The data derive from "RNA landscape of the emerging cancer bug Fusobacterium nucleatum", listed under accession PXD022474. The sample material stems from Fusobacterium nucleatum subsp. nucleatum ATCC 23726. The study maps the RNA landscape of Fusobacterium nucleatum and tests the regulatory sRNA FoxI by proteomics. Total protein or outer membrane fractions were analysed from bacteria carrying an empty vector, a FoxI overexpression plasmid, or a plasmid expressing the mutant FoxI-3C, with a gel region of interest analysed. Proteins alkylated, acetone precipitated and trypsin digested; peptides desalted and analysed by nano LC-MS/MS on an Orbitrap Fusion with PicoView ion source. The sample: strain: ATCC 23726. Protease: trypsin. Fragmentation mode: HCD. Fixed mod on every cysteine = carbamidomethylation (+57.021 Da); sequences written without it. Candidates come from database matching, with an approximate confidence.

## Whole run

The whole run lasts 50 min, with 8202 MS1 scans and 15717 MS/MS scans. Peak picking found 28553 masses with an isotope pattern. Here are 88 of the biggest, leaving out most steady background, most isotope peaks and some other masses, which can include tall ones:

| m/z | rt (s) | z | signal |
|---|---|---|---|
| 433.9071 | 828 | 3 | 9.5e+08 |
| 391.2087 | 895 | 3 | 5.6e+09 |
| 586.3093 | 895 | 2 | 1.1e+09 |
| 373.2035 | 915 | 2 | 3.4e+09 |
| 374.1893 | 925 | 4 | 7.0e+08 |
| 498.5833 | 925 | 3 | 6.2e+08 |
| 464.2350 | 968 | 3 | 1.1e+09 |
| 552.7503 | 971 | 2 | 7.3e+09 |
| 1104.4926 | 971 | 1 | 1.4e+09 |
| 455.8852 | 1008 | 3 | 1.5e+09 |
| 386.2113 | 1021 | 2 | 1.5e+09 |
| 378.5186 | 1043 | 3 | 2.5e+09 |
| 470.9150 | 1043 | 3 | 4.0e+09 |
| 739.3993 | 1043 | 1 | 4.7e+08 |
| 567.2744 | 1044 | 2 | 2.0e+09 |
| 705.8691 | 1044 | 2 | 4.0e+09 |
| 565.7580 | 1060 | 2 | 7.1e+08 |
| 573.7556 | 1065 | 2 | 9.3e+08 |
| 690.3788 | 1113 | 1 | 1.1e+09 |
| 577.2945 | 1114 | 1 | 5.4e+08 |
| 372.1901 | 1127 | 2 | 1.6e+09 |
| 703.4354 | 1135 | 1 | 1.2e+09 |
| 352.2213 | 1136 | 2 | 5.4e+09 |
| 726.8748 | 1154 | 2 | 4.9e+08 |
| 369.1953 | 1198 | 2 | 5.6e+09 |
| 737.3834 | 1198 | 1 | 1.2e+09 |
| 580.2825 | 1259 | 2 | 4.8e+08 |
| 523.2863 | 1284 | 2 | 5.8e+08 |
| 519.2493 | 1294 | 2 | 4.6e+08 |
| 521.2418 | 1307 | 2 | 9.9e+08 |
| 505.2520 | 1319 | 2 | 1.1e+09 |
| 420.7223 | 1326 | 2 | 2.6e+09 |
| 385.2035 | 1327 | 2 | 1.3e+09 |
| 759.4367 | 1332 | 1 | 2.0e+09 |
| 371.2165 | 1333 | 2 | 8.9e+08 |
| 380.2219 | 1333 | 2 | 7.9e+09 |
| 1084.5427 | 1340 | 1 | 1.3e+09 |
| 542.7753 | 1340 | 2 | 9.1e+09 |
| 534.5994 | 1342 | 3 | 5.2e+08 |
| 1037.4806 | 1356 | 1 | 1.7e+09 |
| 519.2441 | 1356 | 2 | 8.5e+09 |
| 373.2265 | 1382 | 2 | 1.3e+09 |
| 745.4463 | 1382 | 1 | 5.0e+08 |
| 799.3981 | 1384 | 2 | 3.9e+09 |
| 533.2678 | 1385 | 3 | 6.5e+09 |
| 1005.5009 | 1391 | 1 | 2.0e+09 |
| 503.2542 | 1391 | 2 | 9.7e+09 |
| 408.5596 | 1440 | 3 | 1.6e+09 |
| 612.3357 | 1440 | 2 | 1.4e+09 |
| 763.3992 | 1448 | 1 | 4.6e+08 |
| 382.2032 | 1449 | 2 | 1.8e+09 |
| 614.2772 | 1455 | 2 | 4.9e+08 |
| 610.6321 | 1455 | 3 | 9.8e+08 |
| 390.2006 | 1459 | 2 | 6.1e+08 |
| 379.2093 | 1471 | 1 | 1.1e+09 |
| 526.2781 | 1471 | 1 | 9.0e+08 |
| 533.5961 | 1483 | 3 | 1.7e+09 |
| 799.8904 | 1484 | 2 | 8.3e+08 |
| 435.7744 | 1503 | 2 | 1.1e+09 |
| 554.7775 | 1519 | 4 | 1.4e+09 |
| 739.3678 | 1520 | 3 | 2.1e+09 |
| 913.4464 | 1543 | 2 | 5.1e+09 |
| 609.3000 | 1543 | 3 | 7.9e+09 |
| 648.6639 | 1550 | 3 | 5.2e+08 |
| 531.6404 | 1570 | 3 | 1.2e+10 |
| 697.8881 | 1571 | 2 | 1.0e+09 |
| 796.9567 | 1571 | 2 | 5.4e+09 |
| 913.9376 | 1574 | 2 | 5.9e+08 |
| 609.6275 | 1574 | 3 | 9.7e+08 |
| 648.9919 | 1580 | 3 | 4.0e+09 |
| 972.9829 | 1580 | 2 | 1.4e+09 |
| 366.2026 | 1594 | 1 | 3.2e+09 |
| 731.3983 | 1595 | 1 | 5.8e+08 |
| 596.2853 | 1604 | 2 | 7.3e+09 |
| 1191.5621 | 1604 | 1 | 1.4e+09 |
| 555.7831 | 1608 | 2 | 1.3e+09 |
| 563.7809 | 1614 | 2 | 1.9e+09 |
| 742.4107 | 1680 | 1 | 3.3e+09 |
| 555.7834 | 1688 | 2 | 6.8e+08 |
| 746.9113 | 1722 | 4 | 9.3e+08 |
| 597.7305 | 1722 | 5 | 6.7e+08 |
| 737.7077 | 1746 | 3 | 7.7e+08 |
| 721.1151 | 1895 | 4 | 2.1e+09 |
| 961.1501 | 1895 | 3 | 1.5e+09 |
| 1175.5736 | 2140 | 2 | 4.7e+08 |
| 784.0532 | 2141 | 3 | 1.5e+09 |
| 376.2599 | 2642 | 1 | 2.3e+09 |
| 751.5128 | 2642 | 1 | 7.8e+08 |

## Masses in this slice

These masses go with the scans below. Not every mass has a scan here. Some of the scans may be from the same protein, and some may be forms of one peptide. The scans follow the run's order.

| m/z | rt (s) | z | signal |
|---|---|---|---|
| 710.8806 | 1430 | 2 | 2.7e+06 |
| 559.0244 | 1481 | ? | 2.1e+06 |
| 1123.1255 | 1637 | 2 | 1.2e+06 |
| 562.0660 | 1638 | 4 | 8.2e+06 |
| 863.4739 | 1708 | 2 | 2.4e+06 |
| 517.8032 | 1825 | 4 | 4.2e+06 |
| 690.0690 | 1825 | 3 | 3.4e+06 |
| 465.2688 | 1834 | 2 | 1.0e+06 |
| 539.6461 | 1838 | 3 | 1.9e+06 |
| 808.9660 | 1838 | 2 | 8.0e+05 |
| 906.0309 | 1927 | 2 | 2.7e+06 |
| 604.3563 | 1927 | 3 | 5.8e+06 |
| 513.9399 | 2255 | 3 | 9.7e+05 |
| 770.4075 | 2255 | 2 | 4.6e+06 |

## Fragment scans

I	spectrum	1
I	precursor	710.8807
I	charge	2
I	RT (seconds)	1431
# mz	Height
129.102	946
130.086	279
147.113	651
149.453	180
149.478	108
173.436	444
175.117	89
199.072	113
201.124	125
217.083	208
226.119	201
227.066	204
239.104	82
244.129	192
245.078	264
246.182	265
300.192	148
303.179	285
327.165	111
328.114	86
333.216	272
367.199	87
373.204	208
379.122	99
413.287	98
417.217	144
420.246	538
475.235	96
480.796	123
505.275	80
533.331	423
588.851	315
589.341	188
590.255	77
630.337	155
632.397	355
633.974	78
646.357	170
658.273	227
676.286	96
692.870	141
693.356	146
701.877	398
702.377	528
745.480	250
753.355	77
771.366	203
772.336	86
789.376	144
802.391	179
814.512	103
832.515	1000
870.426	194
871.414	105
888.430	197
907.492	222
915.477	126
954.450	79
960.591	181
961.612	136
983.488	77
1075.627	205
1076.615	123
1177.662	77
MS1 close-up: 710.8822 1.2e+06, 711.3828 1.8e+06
What each peak is:
mz,ion
832.515,y8
129.102,y1-H2O
147.113,y1
420.246,y4
702.377,precursor-NH3++
533.331,y5
701.877,precursor-H2O++
632.397,y6
588.851,y11++
130.086,y1-NH3
333.216,y3
246.182,y2
245.078,b2
745.480,y7
658.273,b6-H2O
217.083,a2
1075.627,y10
227.066,b2-H2O
771.366,b7-H2O
888.430,b8
870.426,b8-H2O
244.129,DK internal
960.591,y9
646.357,y12++
300.192,SIV internal
789.376,b7
201.124,SI internal
871.414,b8-NH3
814.512,y8-H2O
676.286,b6
772.336,b7-NH3
328.114,b3-H2O
983.488,b9-H2O
Possible identities: {"EDTDKSIVLSSVK": "weak, 50%", "EDTDKSIVISSVK": "weak, 50%"}

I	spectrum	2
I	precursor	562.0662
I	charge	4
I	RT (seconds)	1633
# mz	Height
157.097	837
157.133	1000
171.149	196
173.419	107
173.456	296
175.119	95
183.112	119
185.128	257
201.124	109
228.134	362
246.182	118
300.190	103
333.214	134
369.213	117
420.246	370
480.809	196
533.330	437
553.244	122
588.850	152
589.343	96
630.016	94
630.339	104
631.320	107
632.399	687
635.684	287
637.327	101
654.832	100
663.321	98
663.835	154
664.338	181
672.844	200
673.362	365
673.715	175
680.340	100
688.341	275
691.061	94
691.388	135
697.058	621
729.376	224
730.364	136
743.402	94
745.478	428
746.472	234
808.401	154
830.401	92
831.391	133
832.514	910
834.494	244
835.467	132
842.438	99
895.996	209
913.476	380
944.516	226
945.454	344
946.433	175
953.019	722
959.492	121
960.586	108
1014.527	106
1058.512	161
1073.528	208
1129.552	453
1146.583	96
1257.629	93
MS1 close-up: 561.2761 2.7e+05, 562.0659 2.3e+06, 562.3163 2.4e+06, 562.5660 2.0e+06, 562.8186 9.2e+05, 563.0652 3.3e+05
What each peak is:
mz,ion
157.133,AI-CO internal
832.514,y8
157.097,b2
953.019,y17++
632.399,y6
697.058,y19+++
533.330,y5
745.478,y7
420.246,y4
228.134,b3
635.684,y17+++
185.128,AI internal
895.996,y16++
480.809,y9++
588.850,y11++
333.214,y3
183.112,SI-H2O internal
246.182,y2
201.124,SI internal
300.190,SIV internal
Possible identities: {"GVAINTLREDTDKSIVLSSVK": "weak, 50%", "GVAINTLREDTDKSIVISSVK": "weak, 50%"}

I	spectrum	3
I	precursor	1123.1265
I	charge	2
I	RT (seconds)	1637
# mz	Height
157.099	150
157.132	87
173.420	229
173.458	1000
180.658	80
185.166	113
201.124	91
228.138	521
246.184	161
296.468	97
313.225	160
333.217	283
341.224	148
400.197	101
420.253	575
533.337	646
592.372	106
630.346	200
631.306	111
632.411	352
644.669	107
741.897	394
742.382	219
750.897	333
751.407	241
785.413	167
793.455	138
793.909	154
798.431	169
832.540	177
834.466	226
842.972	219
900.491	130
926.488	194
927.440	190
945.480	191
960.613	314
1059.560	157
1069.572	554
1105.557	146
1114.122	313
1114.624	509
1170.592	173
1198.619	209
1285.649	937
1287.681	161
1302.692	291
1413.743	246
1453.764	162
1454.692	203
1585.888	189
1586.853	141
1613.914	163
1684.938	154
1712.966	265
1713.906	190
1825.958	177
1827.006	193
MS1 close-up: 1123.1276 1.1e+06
What each peak is:
mz,ion
1285.649,b12
533.337,y5
420.253,y4
1069.572,b10
228.138,b3
1114.624,precursor-NH3++
741.897,b14-H2O++
632.411,y6
750.897,b14++
960.613,y9
1114.122,precursor-H2O++
333.217,y3
1712.966,b16
1413.743,b13
742.382,b14-NH3++
832.540,y8
798.431,b15-H2O++
246.184,y2
313.225,a4
1684.938,a16
157.099,b2
341.224,b4
201.124,SI internal
Possible identities: {"GVAINTLREDTDKSIVLSSVK": "weak, 50%", "GVAINTLREDTDKSIVISSVK": "weak, 50%"}

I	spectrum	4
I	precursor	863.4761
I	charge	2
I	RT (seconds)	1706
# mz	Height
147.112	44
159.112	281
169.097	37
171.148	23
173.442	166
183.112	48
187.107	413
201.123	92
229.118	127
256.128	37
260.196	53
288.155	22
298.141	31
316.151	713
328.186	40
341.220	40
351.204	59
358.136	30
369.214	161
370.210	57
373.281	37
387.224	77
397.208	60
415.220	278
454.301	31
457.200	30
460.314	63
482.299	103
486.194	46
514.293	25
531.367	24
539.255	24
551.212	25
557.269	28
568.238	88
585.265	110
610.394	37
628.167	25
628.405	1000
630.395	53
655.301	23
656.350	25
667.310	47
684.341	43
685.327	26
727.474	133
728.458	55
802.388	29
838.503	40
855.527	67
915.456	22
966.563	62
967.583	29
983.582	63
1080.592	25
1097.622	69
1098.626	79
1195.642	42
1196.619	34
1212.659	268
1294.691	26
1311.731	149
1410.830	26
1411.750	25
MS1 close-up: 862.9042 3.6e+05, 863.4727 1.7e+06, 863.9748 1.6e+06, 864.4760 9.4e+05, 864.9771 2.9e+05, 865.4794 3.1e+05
What each peak is:
mz,ion
628.405,y6
316.151,b3
187.107,b2
159.112,a2
415.220,b4
1212.659,y11
369.214,PASL internal
1311.731,y12
727.474,y7
229.118,VE internal
482.299,PASLI internal
201.123,SL internal
1098.626,y10
387.224,a4
855.527,y8
460.314,y4
983.582,y9
966.563,y9-NH3
397.208,b4-H2O
260.196,y2
183.112,SL-H2O internal
486.194,NN(deam)QQ internal
147.112,y1
1195.642,y11-NH3
838.503,y8-NH3
328.186,VEV internal
610.394,y6-H2O
169.097,b2-H2O
256.128,PAS internal
373.281,y3
298.141,b3-H2O
358.136,NN(deam)Q internal
1294.691,y12-NH3
514.293,b5
1080.592,y10-H2O
288.155,a3
Possible identities: {"SVEVVNN(deam)QQVPASLIK": "moderate, 65%", "SVEVVN(deam)NQQVPASLIK": "very weak, 35%"}

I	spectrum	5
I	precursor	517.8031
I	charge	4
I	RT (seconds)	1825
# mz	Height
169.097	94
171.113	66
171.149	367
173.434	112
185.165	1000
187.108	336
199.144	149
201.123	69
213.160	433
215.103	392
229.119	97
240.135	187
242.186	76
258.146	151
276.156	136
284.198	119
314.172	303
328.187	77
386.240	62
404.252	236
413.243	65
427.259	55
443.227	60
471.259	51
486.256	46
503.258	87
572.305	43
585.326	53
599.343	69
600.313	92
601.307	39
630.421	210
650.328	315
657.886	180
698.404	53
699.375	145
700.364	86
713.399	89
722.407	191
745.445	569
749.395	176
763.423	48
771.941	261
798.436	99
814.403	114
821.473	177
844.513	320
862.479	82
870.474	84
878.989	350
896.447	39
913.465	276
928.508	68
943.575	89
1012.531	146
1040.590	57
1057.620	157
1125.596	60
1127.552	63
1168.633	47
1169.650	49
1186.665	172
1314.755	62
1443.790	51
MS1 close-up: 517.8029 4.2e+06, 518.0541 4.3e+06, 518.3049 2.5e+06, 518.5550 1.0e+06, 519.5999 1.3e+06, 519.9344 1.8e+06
What each peak is:
mz,ion
185.165,a2
745.445,y6
213.160,b2
215.103,VD internal
171.149,VV-CO internal
878.989,y15++
187.108,VD-CO internal
844.513,y7
314.172,VVD internal
771.941,y13++
404.252,y3
630.421,y5
722.407,y12++
657.886,y11++
821.473,y14++
1186.665,y10
1057.620,y9
258.146,y2-H2O
199.144,VV internal
276.156,y2
229.119,VE internal
713.399,y12-H2O++
943.575,y8
870.474,y15-NH3++
328.187,VVE internal
242.186,LK internal
201.123,VE-CO internal
928.508,y16++
1314.755,y11
386.240,y3-H2O
1040.590,y9-NH3
427.259,b4
585.326,y10-NH3++
471.259,KENV internal
1443.790,y12
1169.650,y10-NH3
763.423,y13-NH3++
486.256,VEKE internal
Possible identities: {"IVVDVVEKENVVDLLKEK": "very strong, 99%"}

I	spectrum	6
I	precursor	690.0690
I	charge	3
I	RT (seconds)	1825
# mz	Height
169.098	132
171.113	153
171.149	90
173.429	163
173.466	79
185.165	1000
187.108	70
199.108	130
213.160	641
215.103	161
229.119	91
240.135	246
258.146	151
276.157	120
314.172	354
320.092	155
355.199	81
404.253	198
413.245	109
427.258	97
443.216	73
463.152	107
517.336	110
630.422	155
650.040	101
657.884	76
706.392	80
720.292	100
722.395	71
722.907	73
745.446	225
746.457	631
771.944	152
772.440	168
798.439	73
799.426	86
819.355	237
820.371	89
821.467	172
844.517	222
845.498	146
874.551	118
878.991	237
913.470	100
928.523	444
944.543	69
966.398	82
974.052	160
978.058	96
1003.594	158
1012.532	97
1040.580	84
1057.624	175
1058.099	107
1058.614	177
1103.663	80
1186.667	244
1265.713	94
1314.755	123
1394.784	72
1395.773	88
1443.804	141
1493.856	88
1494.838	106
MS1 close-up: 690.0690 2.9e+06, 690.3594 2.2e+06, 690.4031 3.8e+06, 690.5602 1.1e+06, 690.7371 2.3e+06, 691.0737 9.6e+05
Same neutral mass as scan 5, at another charge and at about the same time. Shared peaks include that scan's y11, y11++, y12, y12++, y13++, y14++, y15++ and y16++.
What each peak is:
mz,ion
185.165,a2
213.160,b2
928.523,y16++
314.172,VVD internal
1186.667,y10
878.991,y15++
745.446,y6
844.517,y7
404.253,y3
1057.624,y9
821.467,y14++
772.440,y13++ M+1
215.103,VD internal
630.422,y5
771.944,y13++
258.146,y2-H2O
1443.804,y12
1314.755,y11
276.157,y2
517.336,y4
427.258,b4
978.058,y17++
229.119,VE internal
657.884,y11++
443.216,DVVE internal
722.395,y12++
187.108,VD-CO internal
Possible identities: {"IVVDVVEKENVVDLLKEK": "very strong, 99%"}

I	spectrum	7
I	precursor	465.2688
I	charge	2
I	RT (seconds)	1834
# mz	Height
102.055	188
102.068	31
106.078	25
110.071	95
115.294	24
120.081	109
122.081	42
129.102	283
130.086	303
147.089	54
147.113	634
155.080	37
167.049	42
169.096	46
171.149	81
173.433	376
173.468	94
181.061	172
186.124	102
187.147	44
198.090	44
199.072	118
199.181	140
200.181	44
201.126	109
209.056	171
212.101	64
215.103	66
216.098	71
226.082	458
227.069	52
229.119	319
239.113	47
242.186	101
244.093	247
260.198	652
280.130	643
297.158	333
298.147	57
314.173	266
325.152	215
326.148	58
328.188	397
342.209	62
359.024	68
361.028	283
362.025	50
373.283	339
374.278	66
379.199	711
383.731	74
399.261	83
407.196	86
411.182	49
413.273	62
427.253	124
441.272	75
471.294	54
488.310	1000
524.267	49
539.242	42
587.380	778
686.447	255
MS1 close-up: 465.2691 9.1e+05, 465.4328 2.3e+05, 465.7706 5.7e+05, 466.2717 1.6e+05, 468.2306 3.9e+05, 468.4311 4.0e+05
What each peak is:
mz,ion
488.310,y4
587.380,y5
260.198,y2
147.113,y1
226.082,b2-H2O
328.188,VDL internal
373.283,y3
229.119,DL internal
130.086,y1-NH3
129.102,y1-H2O
314.173,VVD internal
686.447,y6
244.093,b2
325.152,b3-H2O
102.055,a1
427.253,VVDL internal
201.126,DL-CO internal
242.186,y2-H2O
441.272,VDLL internal
216.098,a2
215.103,VD internal
227.069,b2-NH3
539.242,b5-H2O
Possible identities: {"ENVVDLLK": "very strong, 99%"}

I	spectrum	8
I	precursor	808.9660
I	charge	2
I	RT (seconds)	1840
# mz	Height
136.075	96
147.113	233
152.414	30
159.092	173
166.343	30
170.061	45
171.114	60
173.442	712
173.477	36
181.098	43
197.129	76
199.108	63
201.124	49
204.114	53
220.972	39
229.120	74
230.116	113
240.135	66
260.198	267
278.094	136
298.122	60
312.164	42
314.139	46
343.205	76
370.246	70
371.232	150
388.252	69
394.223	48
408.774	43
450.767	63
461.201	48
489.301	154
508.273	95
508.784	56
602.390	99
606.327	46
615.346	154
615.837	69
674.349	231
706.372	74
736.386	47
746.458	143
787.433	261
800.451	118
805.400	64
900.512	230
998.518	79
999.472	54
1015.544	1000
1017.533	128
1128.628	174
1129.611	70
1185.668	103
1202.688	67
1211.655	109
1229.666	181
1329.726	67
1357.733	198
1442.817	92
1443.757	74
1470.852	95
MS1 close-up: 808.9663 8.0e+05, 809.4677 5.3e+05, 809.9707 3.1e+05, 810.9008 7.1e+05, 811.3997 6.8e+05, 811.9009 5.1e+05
What each peak is:
mz,ion
1015.544,b9
260.198,y2
787.433,b7
147.113,y1
674.349,b6
900.512,b8
1357.733,b12
1229.666,b11
1128.628,b10
615.346,b11++
489.301,y4
371.232,y3-NH3
800.451,precursor-NH3++
230.116,TQ internal
1211.655,b11-H2O
602.390,y5
508.273,b9++
1442.817,y13-H2O
998.518,b9-NH3
229.120,LD internal
370.246,y3-H2O
388.252,y3
450.767,b8++
201.124,VT internal
394.223,b7++
606.327,b11-H2O++
Possible identities: {"RVTTSELLDITQLK": "very strong, 99%"}

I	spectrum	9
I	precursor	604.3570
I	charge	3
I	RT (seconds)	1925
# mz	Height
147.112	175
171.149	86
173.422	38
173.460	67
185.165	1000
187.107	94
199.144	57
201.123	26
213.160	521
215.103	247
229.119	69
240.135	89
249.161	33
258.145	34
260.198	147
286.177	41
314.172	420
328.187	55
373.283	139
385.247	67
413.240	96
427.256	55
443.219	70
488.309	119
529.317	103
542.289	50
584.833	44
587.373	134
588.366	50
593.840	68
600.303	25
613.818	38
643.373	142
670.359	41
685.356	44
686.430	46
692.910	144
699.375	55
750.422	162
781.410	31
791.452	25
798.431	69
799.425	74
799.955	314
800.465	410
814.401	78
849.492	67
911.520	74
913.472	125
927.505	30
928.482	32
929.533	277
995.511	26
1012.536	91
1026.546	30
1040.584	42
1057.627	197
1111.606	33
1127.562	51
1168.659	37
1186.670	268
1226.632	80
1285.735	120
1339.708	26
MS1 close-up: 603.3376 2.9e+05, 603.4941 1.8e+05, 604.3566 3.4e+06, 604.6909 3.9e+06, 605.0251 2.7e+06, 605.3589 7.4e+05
Against scan 5, the neutral mass is about 257.13 Da lighter. Recurring here: that scan's b2 and b4. Shifted by that mass: scan 5's y3 to 147.112 (y1 here), y5 to 373.283 (y3 here), y6 to 488.309 (y4 here), y7 to 587.373 (y5 here), y10 to 929.533 (y8 here).
What each peak is:
mz,ion
185.165,a2
213.160,b2
314.172,VVD internal
799.955,y14++
929.533,y8
1186.670,y10
215.103,VD internal
1057.627,y9
147.112,y1
750.422,y13++
260.198,y2
692.910,y12++
643.373,y11++
373.283,y3
587.373,y5
1285.735,y11
488.309,y4
529.317,y9++
413.240,VVDV internal
187.107,VD-CO internal
240.135,EK-H2O internal
171.149,VV-CO internal
911.520,y8-H2O
229.119,VE internal
593.840,y10++
849.492,y15++
199.144,VV internal
328.187,VVE internal
427.256,b4
584.833,y10-H2O++
1168.659,y10-H2O
258.145,EK internal
201.123,VE-CO internal
Possible identities: {"IVVDVVEKENVVDLLK": "very strong, 99%"}

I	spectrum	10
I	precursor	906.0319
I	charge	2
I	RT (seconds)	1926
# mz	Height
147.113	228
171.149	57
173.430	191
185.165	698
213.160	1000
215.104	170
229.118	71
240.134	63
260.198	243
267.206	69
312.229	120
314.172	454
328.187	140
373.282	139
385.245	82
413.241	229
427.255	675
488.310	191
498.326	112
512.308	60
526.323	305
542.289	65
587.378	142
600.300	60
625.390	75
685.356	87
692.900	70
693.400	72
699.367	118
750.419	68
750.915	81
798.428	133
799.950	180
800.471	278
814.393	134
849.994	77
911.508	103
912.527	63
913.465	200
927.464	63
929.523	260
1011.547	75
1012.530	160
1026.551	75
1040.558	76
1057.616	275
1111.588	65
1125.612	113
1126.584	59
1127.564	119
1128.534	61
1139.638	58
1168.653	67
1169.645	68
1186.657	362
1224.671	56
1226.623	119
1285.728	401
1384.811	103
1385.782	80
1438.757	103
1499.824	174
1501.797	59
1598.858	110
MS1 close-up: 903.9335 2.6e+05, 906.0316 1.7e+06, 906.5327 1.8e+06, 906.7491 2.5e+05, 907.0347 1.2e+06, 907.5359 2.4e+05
The same neutral mass as scan 9, in a different charge state and at about the same time. Shared peaks include scan 9's y5, y8, y9, y10, y11, y12++, y13++ and y14++.
What each peak is:
mz,ion
213.160,b2
185.165,a2
427.255,b4
314.172,VVD internal
1285.728,y11
1186.657,y10
526.323,b5
1057.616,y9
929.523,y8
260.198,y2
413.241,VVDV internal
147.113,y1
488.310,y4
799.950,y14++
1499.824,y13
215.104,VD internal
587.378,y5
328.187,VVE internal
373.282,y3
312.229,b3
1125.612,b10
498.326,a5
1384.811,y12
1438.757,b13
911.508,y8-H2O
750.915,y13++ M+1
625.390,b6
693.400,y12++ M+1
229.118,VE internal
692.900,y12++
750.419,y13++
1169.645,y10-NH3
1168.653,y10-H2O
1224.671,b11
Possible identities: {"IVVDVVEKENVVDLLK": "very strong, 99%"}

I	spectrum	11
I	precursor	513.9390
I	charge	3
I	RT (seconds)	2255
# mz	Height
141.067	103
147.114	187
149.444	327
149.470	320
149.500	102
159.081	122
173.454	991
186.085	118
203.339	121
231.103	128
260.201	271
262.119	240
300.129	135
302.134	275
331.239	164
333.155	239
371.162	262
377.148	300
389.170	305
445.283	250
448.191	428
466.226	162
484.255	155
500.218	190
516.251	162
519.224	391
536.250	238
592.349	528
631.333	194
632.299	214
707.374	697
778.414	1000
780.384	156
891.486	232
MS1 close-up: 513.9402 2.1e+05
What each peak is:
mz,ion
778.414,y7
707.374,y6
592.349,y5
389.170,STEA internal
377.148,DFN internal
302.134,TEA internal
260.201,y2
445.283,y4
891.486,y8
147.114,y1
331.239,y3
Possible identities: {"FSTEALLADFNALK": "very strong, 99%"}

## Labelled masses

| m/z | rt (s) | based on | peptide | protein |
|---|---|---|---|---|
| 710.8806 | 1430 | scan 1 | EDTDKSIVLSSVK (I or L uncertain) | Outer membrane protein, OMP85 family (D5REY3) |
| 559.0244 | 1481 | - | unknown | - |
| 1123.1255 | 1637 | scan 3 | GVAINTLREDTDKSIVLSSVK (I or L uncertain) | Outer membrane protein, OMP85 family (D5REY3) |
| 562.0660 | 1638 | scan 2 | GVAINTLREDTDKSIVLSSVK (I or L uncertain) | Outer membrane protein, OMP85 family (D5REY3) |
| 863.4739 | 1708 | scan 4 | SVEVVNN(deam)QQVPASLIK (site uncertain) | Outer membrane protein, OMP85 family (D5REY3) |
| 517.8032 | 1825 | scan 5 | IVVDVVEKENVVDLLKEK | Outer membrane protein, OMP85 family (D5REY3) |
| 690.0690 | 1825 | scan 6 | IVVDVVEKENVVDLLKEK | Outer membrane protein, OMP85 family (D5REY3) |
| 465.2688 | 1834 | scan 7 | ENVVDLLK | Outer membrane protein, OMP85 family (D5REY3) |
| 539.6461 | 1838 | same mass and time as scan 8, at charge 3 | RVTTSELLDITQLK | Outer membrane protein, OMP85 family (D5REY3) |
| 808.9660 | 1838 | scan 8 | RVTTSELLDITQLK | Outer membrane protein, OMP85 family (D5REY3) |
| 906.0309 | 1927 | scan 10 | IVVDVVEKENVVDLLK | Outer membrane protein, OMP85 family (D5REY3) |
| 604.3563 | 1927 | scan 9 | IVVDVVEKENVVDLLK | Outer membrane protein, OMP85 family (D5REY3) |
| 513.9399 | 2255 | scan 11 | FSTEALLADFNALK | Outer membrane protein, OMP85 family (D5REY3) |
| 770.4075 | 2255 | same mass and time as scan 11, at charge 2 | FSTEALLADFNALK | Outer membrane protein, OMP85 family (D5REY3) |

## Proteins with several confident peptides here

- Scans 1, 2, 3, 4, 5, 6, 7, 8, 9, 10 and 11: 8 peptides of Outer membrane protein, OMP85 family (HMPREF0397_1768, D5REY3). These scans cover residues 32-47, 58-71, 92-130 and 136-149 of its 702 residues.